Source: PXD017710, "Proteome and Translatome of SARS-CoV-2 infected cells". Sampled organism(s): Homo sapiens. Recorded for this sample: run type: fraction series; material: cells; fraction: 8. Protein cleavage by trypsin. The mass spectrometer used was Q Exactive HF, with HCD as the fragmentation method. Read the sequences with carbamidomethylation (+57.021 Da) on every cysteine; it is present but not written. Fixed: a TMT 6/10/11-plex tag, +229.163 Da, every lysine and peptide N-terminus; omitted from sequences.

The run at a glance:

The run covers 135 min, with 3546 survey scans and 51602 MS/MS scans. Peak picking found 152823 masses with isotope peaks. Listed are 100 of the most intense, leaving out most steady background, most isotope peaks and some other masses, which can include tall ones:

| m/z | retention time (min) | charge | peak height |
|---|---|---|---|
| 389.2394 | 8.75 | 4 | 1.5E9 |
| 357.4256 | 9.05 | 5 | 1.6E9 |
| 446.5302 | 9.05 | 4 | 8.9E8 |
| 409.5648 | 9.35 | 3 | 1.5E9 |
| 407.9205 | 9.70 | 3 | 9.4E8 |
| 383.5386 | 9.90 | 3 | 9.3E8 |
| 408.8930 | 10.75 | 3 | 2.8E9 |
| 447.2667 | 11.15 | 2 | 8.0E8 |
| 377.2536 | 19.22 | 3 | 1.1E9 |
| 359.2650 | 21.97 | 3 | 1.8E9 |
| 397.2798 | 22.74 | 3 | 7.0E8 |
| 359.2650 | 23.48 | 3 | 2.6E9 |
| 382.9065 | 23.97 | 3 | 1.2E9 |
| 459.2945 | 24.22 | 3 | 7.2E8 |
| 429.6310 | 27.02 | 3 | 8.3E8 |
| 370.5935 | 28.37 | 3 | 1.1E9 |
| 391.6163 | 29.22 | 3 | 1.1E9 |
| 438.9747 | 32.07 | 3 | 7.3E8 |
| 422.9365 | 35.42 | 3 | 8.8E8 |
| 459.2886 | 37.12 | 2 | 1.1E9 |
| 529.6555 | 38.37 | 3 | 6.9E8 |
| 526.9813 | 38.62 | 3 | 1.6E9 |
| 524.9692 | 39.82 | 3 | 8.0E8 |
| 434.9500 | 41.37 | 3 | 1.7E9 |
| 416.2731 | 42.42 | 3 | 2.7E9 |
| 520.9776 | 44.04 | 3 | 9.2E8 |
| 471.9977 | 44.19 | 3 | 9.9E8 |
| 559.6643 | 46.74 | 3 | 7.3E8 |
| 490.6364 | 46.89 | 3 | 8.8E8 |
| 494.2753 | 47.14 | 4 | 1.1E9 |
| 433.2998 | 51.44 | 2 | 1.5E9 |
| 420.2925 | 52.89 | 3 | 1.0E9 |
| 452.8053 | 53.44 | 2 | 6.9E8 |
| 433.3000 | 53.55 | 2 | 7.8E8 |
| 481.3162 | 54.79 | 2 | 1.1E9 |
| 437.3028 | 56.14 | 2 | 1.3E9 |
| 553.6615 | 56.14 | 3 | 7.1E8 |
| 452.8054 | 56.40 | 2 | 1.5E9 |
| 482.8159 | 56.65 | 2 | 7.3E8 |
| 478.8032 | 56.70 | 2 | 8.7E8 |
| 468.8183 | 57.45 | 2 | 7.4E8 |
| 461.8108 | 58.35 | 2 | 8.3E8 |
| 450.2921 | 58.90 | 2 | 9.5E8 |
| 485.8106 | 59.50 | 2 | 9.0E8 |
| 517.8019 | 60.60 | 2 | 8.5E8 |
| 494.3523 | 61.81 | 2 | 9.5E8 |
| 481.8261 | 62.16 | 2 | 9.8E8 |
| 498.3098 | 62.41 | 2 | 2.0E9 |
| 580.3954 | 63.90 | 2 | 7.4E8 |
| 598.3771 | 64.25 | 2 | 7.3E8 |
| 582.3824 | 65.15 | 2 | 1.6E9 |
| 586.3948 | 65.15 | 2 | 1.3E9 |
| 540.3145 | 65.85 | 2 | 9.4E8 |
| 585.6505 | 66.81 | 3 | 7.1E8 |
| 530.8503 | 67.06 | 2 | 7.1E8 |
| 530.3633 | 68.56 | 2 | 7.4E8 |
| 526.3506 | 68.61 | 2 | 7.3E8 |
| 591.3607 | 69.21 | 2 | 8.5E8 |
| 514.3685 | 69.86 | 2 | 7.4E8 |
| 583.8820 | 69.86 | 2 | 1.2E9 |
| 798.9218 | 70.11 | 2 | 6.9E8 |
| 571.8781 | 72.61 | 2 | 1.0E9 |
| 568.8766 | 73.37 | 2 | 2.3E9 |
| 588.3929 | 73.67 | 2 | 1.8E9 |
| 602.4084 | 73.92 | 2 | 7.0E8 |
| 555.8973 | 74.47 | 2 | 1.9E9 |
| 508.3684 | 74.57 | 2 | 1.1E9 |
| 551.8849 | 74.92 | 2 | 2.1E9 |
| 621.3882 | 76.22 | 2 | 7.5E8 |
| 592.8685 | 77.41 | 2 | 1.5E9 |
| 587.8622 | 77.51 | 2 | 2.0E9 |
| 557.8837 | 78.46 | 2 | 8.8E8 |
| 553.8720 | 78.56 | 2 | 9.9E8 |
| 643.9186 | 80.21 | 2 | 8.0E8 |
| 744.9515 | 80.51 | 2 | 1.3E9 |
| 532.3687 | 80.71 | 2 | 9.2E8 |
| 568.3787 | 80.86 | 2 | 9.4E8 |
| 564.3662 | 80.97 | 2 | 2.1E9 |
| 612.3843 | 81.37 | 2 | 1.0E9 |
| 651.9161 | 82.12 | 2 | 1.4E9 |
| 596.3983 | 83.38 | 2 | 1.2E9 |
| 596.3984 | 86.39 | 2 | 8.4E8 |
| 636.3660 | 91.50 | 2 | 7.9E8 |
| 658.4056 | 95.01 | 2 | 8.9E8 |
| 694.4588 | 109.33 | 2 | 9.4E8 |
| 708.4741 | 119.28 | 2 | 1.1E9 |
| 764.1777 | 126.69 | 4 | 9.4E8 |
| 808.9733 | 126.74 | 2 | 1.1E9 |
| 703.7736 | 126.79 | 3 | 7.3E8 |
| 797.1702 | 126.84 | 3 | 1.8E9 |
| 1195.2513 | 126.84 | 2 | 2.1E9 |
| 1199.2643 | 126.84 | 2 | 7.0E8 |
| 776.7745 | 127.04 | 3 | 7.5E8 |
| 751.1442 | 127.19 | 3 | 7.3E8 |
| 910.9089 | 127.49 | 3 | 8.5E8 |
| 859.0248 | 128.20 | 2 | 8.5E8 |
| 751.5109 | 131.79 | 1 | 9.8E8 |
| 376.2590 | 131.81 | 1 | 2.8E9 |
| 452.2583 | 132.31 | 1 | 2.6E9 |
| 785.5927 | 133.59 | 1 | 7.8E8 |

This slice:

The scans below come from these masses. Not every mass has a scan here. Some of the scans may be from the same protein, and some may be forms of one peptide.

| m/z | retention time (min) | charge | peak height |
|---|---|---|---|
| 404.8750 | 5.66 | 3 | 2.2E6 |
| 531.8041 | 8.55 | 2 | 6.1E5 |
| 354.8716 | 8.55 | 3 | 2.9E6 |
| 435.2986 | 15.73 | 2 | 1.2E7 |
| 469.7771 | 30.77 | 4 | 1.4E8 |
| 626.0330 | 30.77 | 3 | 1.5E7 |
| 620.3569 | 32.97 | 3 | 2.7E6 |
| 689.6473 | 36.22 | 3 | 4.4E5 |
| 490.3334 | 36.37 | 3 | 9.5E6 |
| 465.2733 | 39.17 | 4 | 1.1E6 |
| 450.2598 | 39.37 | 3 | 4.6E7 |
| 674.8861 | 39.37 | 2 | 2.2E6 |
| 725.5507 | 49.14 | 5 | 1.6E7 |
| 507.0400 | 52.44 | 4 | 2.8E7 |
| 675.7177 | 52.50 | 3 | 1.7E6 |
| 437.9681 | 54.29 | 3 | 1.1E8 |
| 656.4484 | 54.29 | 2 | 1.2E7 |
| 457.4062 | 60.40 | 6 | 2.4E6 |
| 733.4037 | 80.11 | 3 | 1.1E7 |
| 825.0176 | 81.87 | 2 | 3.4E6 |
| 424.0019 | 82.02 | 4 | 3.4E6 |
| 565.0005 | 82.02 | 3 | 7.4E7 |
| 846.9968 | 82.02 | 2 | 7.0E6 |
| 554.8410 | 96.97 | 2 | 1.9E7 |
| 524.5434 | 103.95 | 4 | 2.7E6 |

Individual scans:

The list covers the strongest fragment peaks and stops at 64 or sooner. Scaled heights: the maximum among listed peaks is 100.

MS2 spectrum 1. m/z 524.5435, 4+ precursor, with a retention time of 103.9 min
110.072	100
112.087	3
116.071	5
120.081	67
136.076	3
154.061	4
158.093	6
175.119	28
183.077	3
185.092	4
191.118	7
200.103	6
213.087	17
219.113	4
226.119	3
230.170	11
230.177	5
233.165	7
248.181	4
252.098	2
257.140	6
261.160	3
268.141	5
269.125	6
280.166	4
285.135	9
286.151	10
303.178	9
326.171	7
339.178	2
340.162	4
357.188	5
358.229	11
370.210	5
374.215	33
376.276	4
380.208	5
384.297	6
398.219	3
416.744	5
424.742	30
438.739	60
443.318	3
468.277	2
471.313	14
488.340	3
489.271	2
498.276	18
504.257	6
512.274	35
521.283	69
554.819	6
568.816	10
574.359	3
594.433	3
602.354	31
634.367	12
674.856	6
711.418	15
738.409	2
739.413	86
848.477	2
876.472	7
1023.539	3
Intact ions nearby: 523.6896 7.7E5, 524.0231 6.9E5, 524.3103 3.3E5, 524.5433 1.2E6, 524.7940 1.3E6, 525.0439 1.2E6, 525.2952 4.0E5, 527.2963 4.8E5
What each peak is: 175.119 -> y1 +R | 303.178 -> y2 +Q | 374.215 -> y3 +A | 521.283 -> y4 +F | 634.367 -> y5 +L | 358.229 -> b1 +Q | 471.313 -> b2 +I | 602.354 -> b3 +M | 739.413 -> b4 +H | 370.210 -> b4++ | 876.472 -> b5 +H | 438.739 -> b5++ | 1023.539 -> b6 +F | 512.274 -> b6++ | 568.816 -> b7++ +I | 674.856 -> b9++ +PD | 158.093 -> y1-NH3 | 286.151 -> y2-NH3 | 357.188 -> y3-NH3 | 504.257 -> y4-NH3 | 443.318 -> a2 | 574.359 -> a3 | 711.418 -> a4 | 848.477 -> a5 | 185.092 -> internal PD-CO | 191.118 -> internal FA-CO | 200.103 -> internal AQ | 213.087 -> internal PD | 219.113 -> internal FA | 233.165 -> internal FI-CO | 257.140 -> internal HF-CO | 261.160 -> internal FI | 285.135 -> internal HF | 326.171 -> internal IPD | 398.219 -> internal HFI | 489.271 -> internal DLLF | 110.072 -> immonium H | 112.087 -> immonium R-NH3 | 120.081 -> immonium F | 230.170 -> whole tag
Top hit: QIMHHFIPDLLFAQR [99%]
From: Paired amphipathic helix protein Sin3a (SIN3A, Q96ST3)

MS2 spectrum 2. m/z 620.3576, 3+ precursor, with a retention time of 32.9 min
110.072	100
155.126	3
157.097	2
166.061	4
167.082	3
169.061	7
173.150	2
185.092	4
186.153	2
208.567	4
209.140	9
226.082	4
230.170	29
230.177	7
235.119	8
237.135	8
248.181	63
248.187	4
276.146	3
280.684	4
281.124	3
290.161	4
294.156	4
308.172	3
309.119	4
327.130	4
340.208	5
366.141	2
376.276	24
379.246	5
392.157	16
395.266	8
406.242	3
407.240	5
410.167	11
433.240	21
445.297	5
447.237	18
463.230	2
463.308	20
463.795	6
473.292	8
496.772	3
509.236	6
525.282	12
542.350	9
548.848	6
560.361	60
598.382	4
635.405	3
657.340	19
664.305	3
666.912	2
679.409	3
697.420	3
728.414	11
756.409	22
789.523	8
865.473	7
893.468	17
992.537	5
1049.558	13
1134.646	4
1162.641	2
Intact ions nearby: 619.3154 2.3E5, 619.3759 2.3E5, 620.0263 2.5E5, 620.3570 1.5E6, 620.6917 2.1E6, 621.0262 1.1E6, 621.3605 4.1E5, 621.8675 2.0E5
What each peak is: 376.276 -> y1 +K | 463.308 -> y2 +S | 560.361 -> y3 +P | 280.684 -> y3++ | 697.420 -> y4 +H | 657.340 -> b5 | 756.409 -> b6 +V | 893.468 -> b7 +H | 447.237 -> b7++ | 992.537 -> b8 +V | 496.772 -> b8++ | 1049.558 -> b9 +G | 525.282 -> b9++ | 1162.641 -> b10 +I | 445.297 -> y2-H2O | 542.350 -> y3-H2O | 679.409 -> y4-H2O | 340.208 -> y4-H2O++ | 728.414 -> a6 | 865.473 -> a7 | 1134.646 -> a10 | 157.097 -> internal VG | 167.082 -> internal PS-H2O | 185.092 -> internal PS | 209.140 -> internal VH-CO | 235.119 -> internal HP | 237.135 -> internal VH | 294.156 -> internal HVG | 308.172 -> internal GIH | 407.240 -> internal HVGI | 110.072 -> immonium H | 230.170 -> whole tag
Top hit: AN(-17.03)GTTVHVGIHPSK [70%]
From: Large ribosomal subunit protein uL24 (RPL26, P61254) (or a close relative), if the peptide is right

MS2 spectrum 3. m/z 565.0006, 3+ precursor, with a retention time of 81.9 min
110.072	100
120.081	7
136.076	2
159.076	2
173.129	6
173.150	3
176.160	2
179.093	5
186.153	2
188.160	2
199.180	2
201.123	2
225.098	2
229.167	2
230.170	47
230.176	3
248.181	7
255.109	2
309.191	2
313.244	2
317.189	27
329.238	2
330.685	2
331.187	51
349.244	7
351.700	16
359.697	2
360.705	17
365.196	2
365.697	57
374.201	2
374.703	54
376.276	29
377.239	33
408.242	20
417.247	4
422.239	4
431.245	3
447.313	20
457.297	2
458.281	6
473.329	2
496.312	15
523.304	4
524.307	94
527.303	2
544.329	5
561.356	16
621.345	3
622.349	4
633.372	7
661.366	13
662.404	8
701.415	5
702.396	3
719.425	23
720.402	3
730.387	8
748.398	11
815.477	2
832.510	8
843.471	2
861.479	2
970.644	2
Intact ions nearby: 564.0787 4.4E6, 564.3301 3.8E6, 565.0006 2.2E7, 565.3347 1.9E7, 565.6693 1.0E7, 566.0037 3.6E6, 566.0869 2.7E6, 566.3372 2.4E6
What each peak is: 376.276 -> y1 +K | 447.313 -> y2 +A | 561.356 -> y3 +N | 662.404 -> y4 +T | 719.425 -> y5 +G | 832.510 -> y6 +L | 377.239 -> b1 +F | 524.307 -> b2 +F | 661.366 -> b3 +H | 331.187 -> b3++ | 748.398 -> b4 +S | 374.703 -> b4++ | 861.479 -> b5 +L | 431.245 -> b5++ | 544.329 -> y3-NH3 | 701.415 -> y5-H2O | 702.396 -> y5-NH3 | 351.700 -> y5-NH3++ | 815.477 -> y6-NH3 | 408.242 -> y6-NH3++ | 730.387 -> b4-H2O | 365.697 -> b4-H2O++ | 843.471 -> b5-H2O | 422.239 -> b5-H2O++ | 349.244 -> a1 | 496.312 -> a2 | 633.372 -> a3 | 720.402 -> a4 | 159.076 -> internal GT | 173.129 -> internal SL-CO | 201.123 -> internal SL | 225.098 -> internal HS | 110.072 -> immonium H | 120.081 -> immonium F | 230.170 -> whole tag
Top hit: FFHSLLGTNAK [99%]
From: Histamine N-methyltransferase (HNMT, P50135)

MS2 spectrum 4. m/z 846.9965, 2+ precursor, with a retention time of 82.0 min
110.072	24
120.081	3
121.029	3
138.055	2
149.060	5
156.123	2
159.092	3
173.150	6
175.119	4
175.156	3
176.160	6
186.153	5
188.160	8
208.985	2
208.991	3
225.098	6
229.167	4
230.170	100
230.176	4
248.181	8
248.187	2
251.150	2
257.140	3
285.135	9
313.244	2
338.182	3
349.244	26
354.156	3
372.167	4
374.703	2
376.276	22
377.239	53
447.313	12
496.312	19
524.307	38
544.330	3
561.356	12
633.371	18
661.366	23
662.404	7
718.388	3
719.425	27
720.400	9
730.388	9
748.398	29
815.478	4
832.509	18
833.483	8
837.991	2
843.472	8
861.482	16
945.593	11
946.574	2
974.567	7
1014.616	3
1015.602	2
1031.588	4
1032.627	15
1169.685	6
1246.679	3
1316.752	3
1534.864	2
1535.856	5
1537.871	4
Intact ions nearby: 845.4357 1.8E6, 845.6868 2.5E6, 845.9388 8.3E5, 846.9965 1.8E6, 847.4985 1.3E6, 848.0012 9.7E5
The same neutral mass as scan 3, at another charge and at about the same time. Recurring here: scan 3's b4, b5, y1, y2, y3, y4, y5 and y6.
What each peak is: 376.276 -> y1 +K | 447.313 -> y2 +A | 561.356 -> y3 +N | 662.404 -> y4 +T | 719.425 -> y5 +G | 832.509 -> y6 +L | 945.593 -> y7 +L | 1032.627 -> y8 +S | 1169.685 -> y9 +H | 1316.752 -> y10 +F | 377.239 -> b1 +F | 524.307 -> b2 +F | 661.366 -> b3 +H | 748.398 -> b4 +S | 861.482 -> b5 +L | 974.567 -> b6 +L | 1031.588 -> b7 +G | 1246.679 -> b9 +TN | 544.330 -> y3-NH3 | 815.478 -> y6-NH3 | 1014.616 -> y8-H2O | 1015.602 -> y8-NH3 | 730.388 -> b4-H2O | 843.472 -> b5-H2O | 349.244 -> a1 | 496.312 -> a2 | 633.371 -> a3 | 720.400 -> a4 | 833.483 -> a5 | 946.574 -> a6 | 837.991 -> p-H2O++ | 225.098 -> internal HS | 257.140 -> internal FH-CO | 285.135 -> internal FH | 338.182 -> internal HSL | 354.156 -> internal FHS-H2O | 372.167 -> internal FHS | 110.072 -> immonium H | 120.081 -> immonium F | 230.170 -> whole tag
Top hit: FFHSLLGTNAK [99%]
From: Histamine N-methyltransferase (HNMT, P50135)

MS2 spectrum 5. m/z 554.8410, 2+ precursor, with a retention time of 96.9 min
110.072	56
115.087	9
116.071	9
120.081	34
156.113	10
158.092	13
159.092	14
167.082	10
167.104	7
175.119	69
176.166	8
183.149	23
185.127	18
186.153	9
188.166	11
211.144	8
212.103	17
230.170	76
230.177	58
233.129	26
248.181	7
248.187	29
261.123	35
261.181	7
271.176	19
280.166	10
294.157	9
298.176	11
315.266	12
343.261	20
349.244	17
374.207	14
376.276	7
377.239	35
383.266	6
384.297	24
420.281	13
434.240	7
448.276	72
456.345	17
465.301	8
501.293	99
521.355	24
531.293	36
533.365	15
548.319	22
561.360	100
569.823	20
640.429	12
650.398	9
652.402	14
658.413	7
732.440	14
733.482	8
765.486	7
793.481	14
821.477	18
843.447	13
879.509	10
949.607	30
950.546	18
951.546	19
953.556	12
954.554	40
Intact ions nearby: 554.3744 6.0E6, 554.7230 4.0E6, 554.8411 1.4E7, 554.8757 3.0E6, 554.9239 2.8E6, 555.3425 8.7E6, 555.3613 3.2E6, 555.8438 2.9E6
What each peak is: 175.119 -> y1 +R | 548.319 -> y4 +PYI | 732.440 -> y6 +AL | 377.239 -> b1 +F | 448.276 -> b2 +A | 561.360 -> b3 +L | 658.413 -> b4 +P | 821.477 -> b5 +Y | 158.092 -> y1-NH3 | 271.176 -> y2-NH3 | 434.240 -> y3-NH3 | 531.293 -> y4-NH3 | 349.244 -> a1 | 420.281 -> a2 | 533.365 -> a3 | 793.481 -> a5 | 374.207 -> internal LPY | 120.081 -> immonium F | 230.170 -> whole tag
Top hit: FALPYIR [99%]
From: Uroporphyrinogen decarboxylase (UROD, P06132)

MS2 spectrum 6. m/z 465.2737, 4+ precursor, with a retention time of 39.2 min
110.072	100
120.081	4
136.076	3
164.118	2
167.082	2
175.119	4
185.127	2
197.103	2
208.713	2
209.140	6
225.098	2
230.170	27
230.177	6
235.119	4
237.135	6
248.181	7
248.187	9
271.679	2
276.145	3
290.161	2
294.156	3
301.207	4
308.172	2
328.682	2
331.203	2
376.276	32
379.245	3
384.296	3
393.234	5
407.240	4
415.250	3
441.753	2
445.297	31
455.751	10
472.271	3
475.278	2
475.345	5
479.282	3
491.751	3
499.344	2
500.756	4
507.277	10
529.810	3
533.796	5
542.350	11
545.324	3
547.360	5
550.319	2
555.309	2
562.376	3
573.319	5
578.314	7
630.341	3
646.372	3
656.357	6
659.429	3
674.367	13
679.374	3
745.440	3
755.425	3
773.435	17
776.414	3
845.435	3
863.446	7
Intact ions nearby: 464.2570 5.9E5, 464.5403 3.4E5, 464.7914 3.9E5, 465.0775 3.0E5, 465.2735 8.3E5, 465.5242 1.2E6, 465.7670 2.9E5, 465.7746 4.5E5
What each peak is: 376.276 -> y1 +K | 445.297 -> y2 +S(-18.01) | 542.350 -> y3 +P | 271.679 -> y3++ | 301.207 -> b1 +A | 415.250 -> b2 +N | 472.271 -> b3 +G | 573.319 -> b4 +T | 674.367 -> b5 +T | 773.435 -> b6 +V | 455.751 -> b7++ +H | 533.796 -> b9++ +VG | 331.203 -> y4-H2O++ | 555.309 -> b4-H2O | 656.357 -> b5-H2O | 755.425 -> b6-H2O | 545.324 -> a4 | 646.372 -> a5 | 745.440 -> a6 | 167.082 -> internal PS(-18.01) | 209.140 -> internal VH-CO | 235.119 -> internal HP | 237.135 -> internal VH | 294.156 -> internal HVG | 308.172 -> internal GIH | 407.240 -> internal HVGI | 110.072 -> immonium H | 230.170 -> whole tag
Top hit: ANGTTVHVGIHPS(-18.01)K [90%]
From: Large ribosomal subunit protein uL24 (RPL26, P61254) (or a close relative)

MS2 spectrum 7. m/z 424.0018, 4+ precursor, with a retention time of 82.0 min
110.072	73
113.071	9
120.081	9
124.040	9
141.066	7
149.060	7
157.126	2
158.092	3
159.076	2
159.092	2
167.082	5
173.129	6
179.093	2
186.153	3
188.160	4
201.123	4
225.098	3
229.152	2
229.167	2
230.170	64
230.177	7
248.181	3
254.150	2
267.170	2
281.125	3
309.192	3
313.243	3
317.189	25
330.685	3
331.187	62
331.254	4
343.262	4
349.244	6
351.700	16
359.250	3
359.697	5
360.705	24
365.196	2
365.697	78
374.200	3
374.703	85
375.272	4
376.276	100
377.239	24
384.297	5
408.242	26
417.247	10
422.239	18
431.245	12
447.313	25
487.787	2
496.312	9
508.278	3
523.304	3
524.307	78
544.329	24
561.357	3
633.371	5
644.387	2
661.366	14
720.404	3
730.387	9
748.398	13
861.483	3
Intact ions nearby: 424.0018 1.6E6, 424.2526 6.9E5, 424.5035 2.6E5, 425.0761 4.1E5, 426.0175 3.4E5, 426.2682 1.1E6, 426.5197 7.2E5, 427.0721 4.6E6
The same neutral mass as scan 4, at another charge and at about the same time. Shared peaks include that scan's b1, b2, b3, b4, b5, y1, y2 and y3.
What each peak is: 376.276 -> y1 +K | 447.313 -> y2 +A | 561.357 -> y3 +N | 377.239 -> b1 +F | 524.307 -> b2 +F | 661.366 -> b3 +H | 331.187 -> b3++ | 748.398 -> b4 +S | 374.703 -> b4++ | 861.483 -> b5 +L | 431.245 -> b5++ | 487.787 -> b6++ +L | 359.250 -> y1-NH3 | 544.329 -> y3-NH3 | 644.387 -> y4-H2O | 351.700 -> y5-NH3++ | 408.242 -> y6-NH3++ | 730.387 -> b4-H2O | 365.697 -> b4-H2O++ | 422.239 -> b5-H2O++ | 349.244 -> a1 | 496.312 -> a2 | 633.371 -> a3 | 720.404 -> a4 | 141.066 -> internal GT-H2O | 159.076 -> internal GT | 173.129 -> internal SL-CO | 201.123 -> internal SL | 225.098 -> internal HS | 110.072 -> immonium H | 120.081 -> immonium F | 230.170 -> whole tag
Top hit: FFHSLLGTNAK [99%]
From: Histamine N-methyltransferase (HNMT, P50135)

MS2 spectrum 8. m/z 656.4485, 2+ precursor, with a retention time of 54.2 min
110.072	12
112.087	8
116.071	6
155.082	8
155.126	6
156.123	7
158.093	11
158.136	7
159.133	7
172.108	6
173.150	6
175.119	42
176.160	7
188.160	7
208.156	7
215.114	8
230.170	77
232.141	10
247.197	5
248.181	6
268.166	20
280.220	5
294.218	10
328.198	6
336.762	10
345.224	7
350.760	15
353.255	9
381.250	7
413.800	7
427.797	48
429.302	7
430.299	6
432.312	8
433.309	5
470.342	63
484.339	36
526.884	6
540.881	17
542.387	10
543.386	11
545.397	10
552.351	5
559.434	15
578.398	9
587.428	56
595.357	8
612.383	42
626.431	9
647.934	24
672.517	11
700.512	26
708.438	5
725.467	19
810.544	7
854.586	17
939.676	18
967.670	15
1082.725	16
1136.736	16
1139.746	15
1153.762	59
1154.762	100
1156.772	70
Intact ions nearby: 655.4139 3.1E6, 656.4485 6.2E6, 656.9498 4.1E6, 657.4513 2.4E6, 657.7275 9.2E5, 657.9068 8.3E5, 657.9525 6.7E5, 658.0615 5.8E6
What each peak is: 175.119 -> y1 +R | 232.141 -> y2 +G | 345.224 -> y3 +I | 612.383 -> y6 +PGI | 725.467 -> y7 +L | 587.428 -> b1 +K | 700.512 -> b2 +L | 854.586 -> b4 +PG | 427.797 -> b4++ | 967.670 -> b5 +I | 484.339 -> b5++ | 540.881 -> b6++ +I | 158.093 -> y1-NH3 | 215.114 -> y2-NH3 | 328.198 -> y3-NH3 | 595.357 -> y6-NH3 | 708.438 -> y7-NH3 | 559.434 -> a1 | 672.517 -> a2 | 939.676 -> a5 | 647.934 -> p-NH3++ | 268.166 -> internal LPG | 381.250 -> internal LPGI | 112.087 -> immonium R-NH3 | 230.170 -> whole tag
Top hit: KLPGIIGR [99%]
From: Histamine N-methyltransferase (HNMT, P50135)

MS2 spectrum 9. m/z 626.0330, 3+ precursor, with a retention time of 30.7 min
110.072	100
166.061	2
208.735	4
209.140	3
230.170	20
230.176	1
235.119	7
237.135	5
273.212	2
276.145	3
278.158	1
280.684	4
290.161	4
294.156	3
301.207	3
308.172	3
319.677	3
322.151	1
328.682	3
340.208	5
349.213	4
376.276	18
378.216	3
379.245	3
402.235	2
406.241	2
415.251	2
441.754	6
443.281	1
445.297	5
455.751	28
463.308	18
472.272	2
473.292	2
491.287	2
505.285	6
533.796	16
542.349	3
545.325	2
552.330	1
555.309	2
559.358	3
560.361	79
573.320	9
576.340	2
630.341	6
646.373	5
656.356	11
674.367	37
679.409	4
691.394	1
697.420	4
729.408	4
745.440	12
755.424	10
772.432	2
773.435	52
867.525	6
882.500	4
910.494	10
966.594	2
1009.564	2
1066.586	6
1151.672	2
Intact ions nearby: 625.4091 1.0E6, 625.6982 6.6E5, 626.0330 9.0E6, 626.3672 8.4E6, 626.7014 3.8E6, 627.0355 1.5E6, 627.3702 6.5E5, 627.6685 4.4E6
Compared with scan 6, the neutral mass is about 18.01 Da heavier. Shared peaks include that scan's b2, b3, b4, b5, b6, b7++, b9++ and y1. Moved by the same mass, divided by the ion's charge: scan 6's y2 to 463.308, y3 to 560.361, y3++ to 280.684.
What each peak is: 376.276 -> y1 +K | 463.308 -> y2 +S | 560.361 -> y3 +P | 280.684 -> y3++ | 697.420 -> y4 +H | 349.213 -> y4++ | 867.525 -> y6 +GI | 966.594 -> y7 +V | 552.330 -> y8++ +H | 301.207 -> b1 +A | 415.251 -> b2 +N | 472.272 -> b3 +G | 573.320 -> b4 +T | 674.367 -> b5 +T | 773.435 -> b6 +V | 910.494 -> b7 +H | 455.751 -> b7++ | 1009.564 -> b8 +V | 505.285 -> b8++ | 1066.586 -> b9 +G | 533.796 -> b9++ | 445.297 -> y2-H2O | 542.349 -> y3-H2O | 679.409 -> y4-H2O | 340.208 -> y4-H2O++ | 555.309 -> b4-H2O | 656.356 -> b5-H2O | 755.424 -> b6-H2O | 273.212 -> a1 | 545.325 -> a4 | 646.373 -> a5 | 745.440 -> a6 | 882.500 -> a7 | 209.140 -> internal VH-CO | 235.119 -> internal HP | 237.135 -> internal VH | 294.156 -> internal HVG | 308.172 -> internal GIH | 322.151 -> internal HPS | 110.072 -> immonium H | 230.170 -> whole tag
Top hit: ANGTTVHVGIHPSK [99%]
From: Large ribosomal subunit protein uL24 (RPL26, P61254) (or a close relative)

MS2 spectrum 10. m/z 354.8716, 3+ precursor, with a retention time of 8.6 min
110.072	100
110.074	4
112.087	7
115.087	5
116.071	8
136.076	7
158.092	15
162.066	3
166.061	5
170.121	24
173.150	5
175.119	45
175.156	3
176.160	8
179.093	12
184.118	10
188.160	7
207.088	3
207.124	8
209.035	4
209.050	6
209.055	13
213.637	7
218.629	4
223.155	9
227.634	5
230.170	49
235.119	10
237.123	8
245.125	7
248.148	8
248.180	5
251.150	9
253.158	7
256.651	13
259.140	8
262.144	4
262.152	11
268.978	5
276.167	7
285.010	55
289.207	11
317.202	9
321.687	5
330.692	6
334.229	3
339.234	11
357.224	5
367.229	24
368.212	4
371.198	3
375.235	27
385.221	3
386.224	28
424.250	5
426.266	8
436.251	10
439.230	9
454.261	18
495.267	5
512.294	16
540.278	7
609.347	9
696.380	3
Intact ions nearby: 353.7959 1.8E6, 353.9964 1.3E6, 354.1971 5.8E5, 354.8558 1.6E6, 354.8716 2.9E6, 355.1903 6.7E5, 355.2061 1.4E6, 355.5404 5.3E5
What each peak is: 175.119 -> y1 +R | 262.152 -> y2 +S | 375.235 -> y3 +L | 512.294 -> y4 +H | 256.651 -> y4++ | 609.347 -> y5 +P | 696.380 -> y6 +S | 367.229 -> b1 +H | 184.118 -> b1++ | 454.261 -> b2 +S | 227.634 -> b2++ | 158.092 -> y1-NH3 | 245.125 -> y2-NH3 | 357.224 -> y3-H2O | 495.267 -> y4-NH3 | 436.251 -> b2-H2O | 218.629 -> b2-H2O++ | 339.234 -> a1 | 426.266 -> a2 | 207.124 -> internal PH-CO | 223.155 -> internal HL-CO | 235.119 -> internal PH | 251.150 -> internal HL | 110.072 -> immonium H | 112.087 -> immonium R-NH3 | 230.170 -> whole tag
Top hit: HSPHLSR [99%]
From: Huntingtin-interacting protein 1-related protein (HIP1R, O75146)

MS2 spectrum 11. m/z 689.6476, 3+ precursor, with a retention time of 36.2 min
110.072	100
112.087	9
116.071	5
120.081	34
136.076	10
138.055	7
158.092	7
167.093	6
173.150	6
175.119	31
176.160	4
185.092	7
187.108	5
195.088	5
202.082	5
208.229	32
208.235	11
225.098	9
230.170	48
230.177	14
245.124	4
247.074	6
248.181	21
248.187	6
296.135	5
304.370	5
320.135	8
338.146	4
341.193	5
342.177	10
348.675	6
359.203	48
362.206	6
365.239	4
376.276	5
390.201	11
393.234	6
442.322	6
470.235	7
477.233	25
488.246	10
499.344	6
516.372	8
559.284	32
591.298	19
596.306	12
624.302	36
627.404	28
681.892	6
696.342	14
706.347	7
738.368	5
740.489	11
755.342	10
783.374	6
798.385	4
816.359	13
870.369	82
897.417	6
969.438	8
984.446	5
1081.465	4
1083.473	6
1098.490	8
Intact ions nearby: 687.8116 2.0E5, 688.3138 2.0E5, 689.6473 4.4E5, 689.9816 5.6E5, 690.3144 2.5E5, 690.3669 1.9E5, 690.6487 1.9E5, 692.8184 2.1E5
What each peak is: 175.119 -> y1 +R | 359.203 -> y3 +PS | 488.246 -> y4 +E | 559.284 -> y5 +A | 696.342 -> y6 +H | 348.675 -> y6++ | 783.374 -> y7 +S | 897.417 -> y8 +N | 984.446 -> y9 +S | 1098.490 -> y10 +N | 390.201 -> b1 +C | 477.233 -> b2 +S | 624.302 -> b3 +F | 755.342 -> b4 +M | 870.369 -> b5 +D | 969.438 -> b6 +V | 1083.473 -> b7 +N | 158.092 -> y1-NH3 | 245.124 -> y2-NH3 | 341.193 -> y3-H2O | 342.177 -> y3-NH3 | 470.235 -> y4-H2O | 1081.465 -> y10-NH3 | 362.206 -> a1 | 596.306 -> a3 | 185.092 -> internal PS | 202.082 -> internal NS | 225.098 -> internal SH | 247.074 -> internal MD | 296.135 -> internal SHA | 320.135 -> internal HAE-H2O | 338.146 -> internal HAE | 110.072 -> immonium H | 112.087 -> immonium R-NH3 | 120.081 -> immonium F | 230.170 -> whole tag
Top hit: CSFMDVNSNSHAEPSR [99%]
From: Sickle tail protein homolog (KIAA1217, Q5T5P2)

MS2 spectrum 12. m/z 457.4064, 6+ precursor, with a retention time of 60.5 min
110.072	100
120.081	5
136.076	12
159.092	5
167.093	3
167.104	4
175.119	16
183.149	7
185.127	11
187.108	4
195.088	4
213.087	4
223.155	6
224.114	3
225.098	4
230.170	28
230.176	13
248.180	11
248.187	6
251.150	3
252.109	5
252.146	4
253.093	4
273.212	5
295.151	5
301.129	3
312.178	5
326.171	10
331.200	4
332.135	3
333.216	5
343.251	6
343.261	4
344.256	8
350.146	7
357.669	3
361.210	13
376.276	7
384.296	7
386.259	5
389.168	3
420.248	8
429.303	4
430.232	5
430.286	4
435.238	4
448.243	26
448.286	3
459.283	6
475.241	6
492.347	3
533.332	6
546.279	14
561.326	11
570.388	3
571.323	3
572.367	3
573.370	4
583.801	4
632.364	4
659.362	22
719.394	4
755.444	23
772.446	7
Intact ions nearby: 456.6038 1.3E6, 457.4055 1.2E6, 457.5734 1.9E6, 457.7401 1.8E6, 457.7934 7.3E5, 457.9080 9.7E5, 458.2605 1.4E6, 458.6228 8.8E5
What each peak is: 175.119 -> y1 +R | 312.178 -> y2 +H | 475.241 -> y3 +Y | 546.279 -> y4 +A | 659.362 -> y5 +I | 772.446 -> y6 +I | 361.210 -> b1 +M | 448.243 -> b2 +S | 561.326 -> b3 +I | 632.364 -> b4 +A | 719.394 -> b5 +S | 295.151 -> y2-NH3 | 430.232 -> b2-H2O | 333.216 -> a1 | 420.248 -> a2 | 533.332 -> a3 | 167.093 -> internal HG-CO | 185.127 -> internal IA | 195.088 -> internal HG | 213.087 -> internal PD | 223.155 -> internal HI-CO | 225.098 -> internal SH | 251.150 -> internal HI | 252.109 -> internal HGG | 253.093 -> internal DH | 301.129 -> internal YH | 326.171 -> internal PLD | 350.146 -> internal PDH | 389.168 -> internal HGGH | 110.072 -> immonium H | 136.076 -> immonium Y | 230.170 -> whole tag
Top hit: MSIASSHGGHPLDVPDHIIAYHR [99%]
From: Sickle tail protein homolog (KIAA1217, Q5T5P2)

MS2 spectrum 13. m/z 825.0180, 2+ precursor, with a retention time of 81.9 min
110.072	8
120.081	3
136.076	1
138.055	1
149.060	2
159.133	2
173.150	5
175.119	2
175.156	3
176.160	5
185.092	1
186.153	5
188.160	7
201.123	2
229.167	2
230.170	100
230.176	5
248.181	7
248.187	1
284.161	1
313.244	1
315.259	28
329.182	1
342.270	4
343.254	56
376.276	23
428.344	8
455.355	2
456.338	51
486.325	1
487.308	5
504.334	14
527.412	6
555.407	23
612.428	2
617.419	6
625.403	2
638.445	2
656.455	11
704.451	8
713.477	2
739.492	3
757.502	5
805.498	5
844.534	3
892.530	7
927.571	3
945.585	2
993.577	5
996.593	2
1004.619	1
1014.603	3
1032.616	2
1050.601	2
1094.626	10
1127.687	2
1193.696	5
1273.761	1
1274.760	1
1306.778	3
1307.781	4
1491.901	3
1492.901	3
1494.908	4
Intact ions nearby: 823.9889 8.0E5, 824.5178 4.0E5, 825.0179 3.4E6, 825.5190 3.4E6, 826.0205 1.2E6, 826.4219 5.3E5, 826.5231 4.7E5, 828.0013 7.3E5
What each peak is: 376.276 -> y1 +K | 504.334 -> y2 +Q | 617.419 -> y3 +L | 704.451 -> y4 +S | 805.498 -> y5 +T | 892.530 -> y6 +S | 993.577 -> y7 +T | 1094.626 -> y8 +T | 1193.696 -> y9 +V | 1306.778 -> y10 +L | 343.254 -> b1 +L | 456.338 -> b2 +L | 555.407 -> b3 +V | 656.455 -> b4 +T | 757.502 -> b5 +T | 844.534 -> b6 +S | 945.585 -> b7 +T | 1032.616 -> b8 +S | 1273.761 -> b10 +LQ | 486.325 -> y2-H2O | 487.308 -> y2-NH3 | 638.445 -> b4-H2O | 739.492 -> b5-H2O | 927.571 -> b7-H2O | 1014.603 -> b8-H2O | 1127.687 -> b9-H2O | 315.259 -> a1 | 428.344 -> a2 | 527.412 -> a3 | 1004.619 -> a8 | 201.123 -> internal VT | 329.182 -> internal SLQ | 230.170 -> whole tag | 1274.760 -> b10 M+1 | 1307.781 -> y10 M+1
Top hit: LLVTTSTSLQK [99%]
From: Huntingtin-interacting protein 1-related protein (HIP1R, O75146)

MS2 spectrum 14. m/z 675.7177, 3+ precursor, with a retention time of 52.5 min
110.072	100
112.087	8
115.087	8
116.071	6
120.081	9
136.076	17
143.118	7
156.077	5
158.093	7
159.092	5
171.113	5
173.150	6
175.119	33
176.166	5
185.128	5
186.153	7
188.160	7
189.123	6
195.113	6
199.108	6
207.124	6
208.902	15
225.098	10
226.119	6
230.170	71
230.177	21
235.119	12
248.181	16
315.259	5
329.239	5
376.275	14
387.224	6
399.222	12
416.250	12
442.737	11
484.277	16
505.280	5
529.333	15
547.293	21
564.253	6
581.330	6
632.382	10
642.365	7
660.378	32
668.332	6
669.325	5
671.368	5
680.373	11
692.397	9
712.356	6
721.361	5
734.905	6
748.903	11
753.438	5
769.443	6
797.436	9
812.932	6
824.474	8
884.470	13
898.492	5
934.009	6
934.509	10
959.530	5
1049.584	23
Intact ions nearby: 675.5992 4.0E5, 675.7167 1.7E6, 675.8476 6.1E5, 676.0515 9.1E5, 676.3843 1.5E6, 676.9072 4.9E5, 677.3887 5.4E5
What each peak is: 175.119 -> y1 +R | 753.438 -> y6 | 824.474 -> y7 +A | 1049.584 -> y9 +PQ | 416.250 -> b1 +W | 529.333 -> b2 +L | 692.397 -> b3 +Y | 680.373 -> b9++ | 748.903 -> b10++ +H | 812.932 -> b11++ +Q | 158.093 -> y1-NH3 | 959.530 -> b5-NH3 | 671.368 -> b9-H2O++ | 110.072 -> immonium H | 112.087 -> immonium R-NH3 | 136.076 -> immonium Y | 159.092 -> immonium W | 230.170 -> whole tag
Top hit: WLYQRPQASHQLLR [99%]
From: Uroporphyrinogen decarboxylase (UROD, P06132)

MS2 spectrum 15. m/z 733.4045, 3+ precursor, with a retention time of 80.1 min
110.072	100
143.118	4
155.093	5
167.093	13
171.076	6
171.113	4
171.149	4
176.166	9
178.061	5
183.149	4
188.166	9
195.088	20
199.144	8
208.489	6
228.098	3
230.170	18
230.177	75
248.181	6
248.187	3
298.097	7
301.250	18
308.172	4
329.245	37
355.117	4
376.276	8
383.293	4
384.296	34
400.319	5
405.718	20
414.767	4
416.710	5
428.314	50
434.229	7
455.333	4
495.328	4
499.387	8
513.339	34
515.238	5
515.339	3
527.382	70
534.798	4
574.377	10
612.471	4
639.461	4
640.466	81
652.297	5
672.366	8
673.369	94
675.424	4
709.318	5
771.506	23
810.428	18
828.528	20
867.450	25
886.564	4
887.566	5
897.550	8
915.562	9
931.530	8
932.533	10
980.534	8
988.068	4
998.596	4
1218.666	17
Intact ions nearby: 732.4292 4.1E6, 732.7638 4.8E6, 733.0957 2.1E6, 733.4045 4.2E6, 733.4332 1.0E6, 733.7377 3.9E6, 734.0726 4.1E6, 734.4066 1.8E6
What each peak is: no assignments
Top hit: no reliable match

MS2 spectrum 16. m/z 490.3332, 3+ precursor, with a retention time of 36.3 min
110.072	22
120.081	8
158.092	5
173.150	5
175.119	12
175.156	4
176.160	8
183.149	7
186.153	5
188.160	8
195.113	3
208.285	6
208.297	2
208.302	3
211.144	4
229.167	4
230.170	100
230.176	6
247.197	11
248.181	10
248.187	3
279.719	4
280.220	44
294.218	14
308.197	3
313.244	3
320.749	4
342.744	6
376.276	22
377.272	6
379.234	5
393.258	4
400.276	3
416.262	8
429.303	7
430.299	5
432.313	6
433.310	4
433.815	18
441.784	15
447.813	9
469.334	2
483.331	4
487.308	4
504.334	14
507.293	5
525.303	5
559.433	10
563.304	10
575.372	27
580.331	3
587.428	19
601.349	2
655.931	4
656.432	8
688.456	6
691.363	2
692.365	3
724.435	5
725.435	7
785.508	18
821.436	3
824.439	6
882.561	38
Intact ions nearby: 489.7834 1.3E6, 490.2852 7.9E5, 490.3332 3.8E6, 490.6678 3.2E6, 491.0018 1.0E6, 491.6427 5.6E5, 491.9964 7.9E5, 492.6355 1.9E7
What each peak is: 376.276 -> y1 +K | 504.334 -> y2 +Q | 575.372 -> y3 +A | 688.456 -> y4 +L | 785.508 -> y5 +P | 393.258 -> y5++ | 882.561 -> y6 +P | 441.784 -> y6++ | 587.428 -> b1 +K | 294.218 -> b1++ | 342.744 -> b2++ +P | 447.813 -> b4++ +PL | 483.331 -> b5++ +A | 487.308 -> y2-NH3 | 559.433 -> a1 | 308.197 -> internal PPL | 379.234 -> internal PPLA | 507.293 -> internal PPLAQ | 230.170 -> whole tag
Top hit: KPPLAQK [99%]
From: Huntingtin-interacting protein 1-related protein (HIP1R, O75146)

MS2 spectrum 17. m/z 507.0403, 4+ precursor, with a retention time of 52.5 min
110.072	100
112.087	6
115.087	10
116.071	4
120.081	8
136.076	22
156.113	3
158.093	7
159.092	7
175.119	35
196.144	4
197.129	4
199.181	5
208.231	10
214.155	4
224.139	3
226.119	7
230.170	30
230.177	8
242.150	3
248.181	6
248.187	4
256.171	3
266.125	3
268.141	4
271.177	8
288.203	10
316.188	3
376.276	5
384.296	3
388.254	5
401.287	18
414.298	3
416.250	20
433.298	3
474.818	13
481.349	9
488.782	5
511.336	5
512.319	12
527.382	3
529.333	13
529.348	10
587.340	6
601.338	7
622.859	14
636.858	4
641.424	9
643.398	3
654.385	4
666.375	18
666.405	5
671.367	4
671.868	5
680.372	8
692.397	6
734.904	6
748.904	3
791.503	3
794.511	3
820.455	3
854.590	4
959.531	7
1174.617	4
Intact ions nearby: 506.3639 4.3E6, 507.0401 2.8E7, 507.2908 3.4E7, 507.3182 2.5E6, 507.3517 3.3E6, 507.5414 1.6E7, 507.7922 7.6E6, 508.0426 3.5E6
Same neutral mass as scan 14, at another charge and at about the same time. Recurring here: scan 14's b1, b2, b3, b9++, b10++ and y1.
What each peak is: 175.119 -> y1 +R | 288.203 -> y2 +L | 401.287 -> y3 +L | 529.348 -> y4 +Q | 666.405 -> y5 +H | 416.250 -> b1 +W | 529.333 -> b2 +L | 692.397 -> b3 +Y | 820.455 -> b4 +Q | 488.782 -> b5++ +R | 601.338 -> b7++ +PQ | 636.858 -> b8++ +A | 680.372 -> b9++ +S | 748.904 -> b10++ +H | 158.093 -> y1-NH3 | 271.177 -> y2-NH3 | 511.336 -> y4-H2O | 512.319 -> y4-NH3 | 959.531 -> b5-NH3 | 671.367 -> b9-H2O++ | 388.254 -> a1 | 214.155 -> internal QL-CO | 226.119 -> internal PQ | 242.150 -> internal QL | 266.125 -> internal HQ | 110.072 -> immonium H | 112.087 -> immonium R-NH3 | 136.076 -> immonium Y | 159.092 -> immonium W | 230.170 -> whole tag | 671.868 -> b9-H2O++ M+1
Top hit: WLYQRPQASHQLLR [99%]
From: Uroporphyrinogen decarboxylase (UROD, P06132)

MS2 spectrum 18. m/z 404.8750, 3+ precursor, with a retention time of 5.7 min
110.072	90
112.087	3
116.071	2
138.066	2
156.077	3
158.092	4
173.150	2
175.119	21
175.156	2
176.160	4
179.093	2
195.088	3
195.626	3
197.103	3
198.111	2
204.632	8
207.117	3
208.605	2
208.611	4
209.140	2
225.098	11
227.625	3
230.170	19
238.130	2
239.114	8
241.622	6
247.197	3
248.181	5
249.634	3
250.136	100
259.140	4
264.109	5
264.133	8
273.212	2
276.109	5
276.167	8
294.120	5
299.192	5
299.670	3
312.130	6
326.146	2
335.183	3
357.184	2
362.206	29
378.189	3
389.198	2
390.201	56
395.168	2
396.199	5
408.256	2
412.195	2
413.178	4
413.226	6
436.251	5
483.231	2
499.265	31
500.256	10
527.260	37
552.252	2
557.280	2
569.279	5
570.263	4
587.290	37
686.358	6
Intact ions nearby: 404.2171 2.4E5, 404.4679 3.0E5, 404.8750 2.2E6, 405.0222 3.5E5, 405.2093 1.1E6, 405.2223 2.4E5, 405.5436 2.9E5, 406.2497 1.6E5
What each peak is: 175.119 -> y1 +R | 276.167 -> y2 +T | 413.226 -> y3 +H | 207.117 -> y3++ | 500.256 -> y4 +S | 587.290 -> y5 +S | 686.358 -> y6 +V | 390.201 -> b1 +C | 527.260 -> b2 +H | 264.133 -> b2++ | 357.184 -> b4++ +VS | 158.092 -> y1-NH3 | 259.140 -> y2-NH3 | 396.199 -> y3-NH3 | 198.111 -> y3-H2O++ | 483.231 -> y4-NH3 | 569.279 -> y5-H2O | 570.263 -> y5-NH3 | 362.206 -> a1 | 499.265 -> a2 | 197.103 -> internal SH-CO | 225.098 -> internal SH | 239.114 -> internal HT | 294.120 -> internal SSH-H2O | 312.130 -> internal SSH | 326.146 -> internal SHT | 413.178 -> internal SSHT | 110.072 -> immonium H | 112.087 -> immonium R-NH3 | 230.170 -> whole tag
Top hit: CHVSSHTR [99%]
From: Sickle tail protein homolog (KIAA1217, Q5T5P2)

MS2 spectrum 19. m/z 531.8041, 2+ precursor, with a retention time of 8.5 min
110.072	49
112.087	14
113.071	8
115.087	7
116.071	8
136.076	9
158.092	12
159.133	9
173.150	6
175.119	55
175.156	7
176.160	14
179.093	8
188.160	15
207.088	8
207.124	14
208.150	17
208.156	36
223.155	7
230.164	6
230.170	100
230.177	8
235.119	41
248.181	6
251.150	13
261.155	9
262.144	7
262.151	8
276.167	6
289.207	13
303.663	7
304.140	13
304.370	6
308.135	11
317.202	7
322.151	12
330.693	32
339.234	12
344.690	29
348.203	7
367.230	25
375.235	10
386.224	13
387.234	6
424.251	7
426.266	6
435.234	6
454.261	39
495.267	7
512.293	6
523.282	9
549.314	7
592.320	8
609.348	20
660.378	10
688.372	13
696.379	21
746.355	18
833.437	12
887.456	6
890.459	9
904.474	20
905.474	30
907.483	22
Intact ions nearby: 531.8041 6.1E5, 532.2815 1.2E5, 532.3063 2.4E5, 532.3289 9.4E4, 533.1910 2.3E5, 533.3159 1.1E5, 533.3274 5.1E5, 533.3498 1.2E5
Same neutral mass as scan 10, at another charge and at about the same time. Shared peaks include that scan's b1, b2, y1, y2, y3, y4, y5 and y6.
What each peak is: 175.119 -> y1 +R | 262.151 -> y2 +S | 375.235 -> y3 +L | 512.293 -> y4 +H | 609.348 -> y5 +P | 696.379 -> y6 +S | 367.230 -> b1 +H | 454.261 -> b2 +S | 688.372 -> b4 +PH | 344.690 -> b4++ | 158.092 -> y1-NH3 | 495.267 -> y4-NH3 | 592.320 -> y5-NH3 | 339.234 -> a1 | 426.266 -> a2 | 660.378 -> a4 | 304.140 -> internal SPH-H2O | 322.151 -> internal SPH | 348.203 -> internal PHL | 435.234 -> internal SPHL | 110.072 -> immonium H | 112.087 -> immonium R-NH3 | 230.170 -> whole tag
Top hit: HSPHLSR [99%]
From: Huntingtin-interacting protein 1-related protein (HIP1R, O75146)

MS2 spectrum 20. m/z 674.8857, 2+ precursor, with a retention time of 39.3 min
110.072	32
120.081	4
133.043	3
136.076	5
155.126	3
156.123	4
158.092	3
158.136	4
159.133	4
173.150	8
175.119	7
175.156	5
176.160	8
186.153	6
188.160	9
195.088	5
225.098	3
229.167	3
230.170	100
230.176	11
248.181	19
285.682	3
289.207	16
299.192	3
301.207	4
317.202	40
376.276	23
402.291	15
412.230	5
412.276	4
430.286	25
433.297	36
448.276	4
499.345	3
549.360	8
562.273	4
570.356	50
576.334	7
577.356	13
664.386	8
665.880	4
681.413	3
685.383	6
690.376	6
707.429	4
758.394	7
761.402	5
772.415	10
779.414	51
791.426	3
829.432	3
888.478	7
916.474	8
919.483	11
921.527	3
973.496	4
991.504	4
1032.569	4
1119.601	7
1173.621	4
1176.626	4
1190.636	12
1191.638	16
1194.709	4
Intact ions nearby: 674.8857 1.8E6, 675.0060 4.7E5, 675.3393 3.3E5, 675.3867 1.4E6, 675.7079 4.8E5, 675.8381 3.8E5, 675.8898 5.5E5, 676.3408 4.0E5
What each peak is: 376.276 -> y1 +K | 433.297 -> y2 +G | 570.356 -> y3 +H | 685.383 -> y4 +D | 772.415 -> y5 +S | 919.483 -> y6 +F | 1032.569 -> y7 +L | 317.202 -> b1 +S | 430.286 -> b2 +L | 577.356 -> b3 +F | 664.386 -> b4 +S | 779.414 -> b5 +D | 916.474 -> b6 +H | 973.496 -> b7 +G | 412.276 -> b2-H2O | 761.402 -> b5-H2O | 289.207 -> a1 | 402.291 -> a2 | 549.360 -> a3 | 888.478 -> a6 | 665.880 -> p-H2O++ | 195.088 -> internal HG | 110.072 -> immonium H | 120.081 -> immonium F | 230.170 -> whole tag
Top hit: SLFSDHGK [99%]
From: Histamine N-methyltransferase (HNMT, P50135)

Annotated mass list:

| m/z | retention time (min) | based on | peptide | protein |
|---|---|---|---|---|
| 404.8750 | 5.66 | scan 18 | CHVSSHTR | KIAA1217 |
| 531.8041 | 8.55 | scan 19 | HSPHLSR | HIP1R |
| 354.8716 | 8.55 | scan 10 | HSPHLSR | HIP1R |
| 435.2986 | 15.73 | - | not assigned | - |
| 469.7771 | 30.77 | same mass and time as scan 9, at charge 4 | ANGTTVHVGIHPSK | RPL26 (or a close relative) |
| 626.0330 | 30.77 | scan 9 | ANGTTVHVGIHPSK | RPL26 (or a close relative) |
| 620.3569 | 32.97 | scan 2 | AN(-17.03)GTTVHVGIHPSK (uncertain) | RPL26 (or a close relative), if the peptide is right |
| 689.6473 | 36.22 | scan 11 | CSFMDVNSNSHAEPSR | KIAA1217 |
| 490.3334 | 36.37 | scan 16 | KPPLAQK | HIP1R |
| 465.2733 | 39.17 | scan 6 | ANGTTVHVGIHPS(-18.01)K | RPL26 (or a close relative) |
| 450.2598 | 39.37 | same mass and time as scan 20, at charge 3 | SLFSDHGK | HNMT |
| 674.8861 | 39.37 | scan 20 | SLFSDHGK | HNMT |
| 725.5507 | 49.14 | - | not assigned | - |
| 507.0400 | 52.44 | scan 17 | WLYQRPQASHQLLR | UROD |
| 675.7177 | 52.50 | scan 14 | WLYQRPQASHQLLR | UROD |
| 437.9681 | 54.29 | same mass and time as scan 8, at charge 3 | KLPGIIGR | HNMT |
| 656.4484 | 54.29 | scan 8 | KLPGIIGR | HNMT |
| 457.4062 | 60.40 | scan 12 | MSIASSHGGHPLDVPDHIIAYHR | KIAA1217 |
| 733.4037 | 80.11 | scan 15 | not assigned | - |
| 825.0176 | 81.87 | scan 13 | LLVTTSTSLQK | HIP1R |
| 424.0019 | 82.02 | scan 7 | FFHSLLGTNAK | HNMT |
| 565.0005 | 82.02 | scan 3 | FFHSLLGTNAK | HNMT |
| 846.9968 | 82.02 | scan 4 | FFHSLLGTNAK | HNMT |
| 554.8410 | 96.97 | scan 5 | FALPYIR | UROD |
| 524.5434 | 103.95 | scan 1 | QIMHHFIPDLLFAQR | SIN3A |

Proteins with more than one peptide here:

- Scans 3, 4, 7, 8 and 20: 3 peptides of Histamine N-methyltransferase (HNMT, P50135). These scans cover residues 7-14, 39-46 and 157-167 of its 292 residues.
- Scans 5, 14 and 17: 2 peptides of Uroporphyrinogen decarboxylase (UROD, P06132). These scans cover residues 180-193 and 232-238 of its 367 residues.
- Scans 10, 13, 16 and 19: 3 peptides of Huntingtin-interacting protein 1-related protein (HIP1R, O75146). These scans cover residues 836-846, 928-934 and 1037-1043 of its 1068 residues.
- Scans 11, 12 and 18: 3 peptides of Sickle tail protein homolog (KIAA1217, Q5T5P2). These scans cover residues 404-426, 1143-1158 and 1317-1324 of its 1943 residues.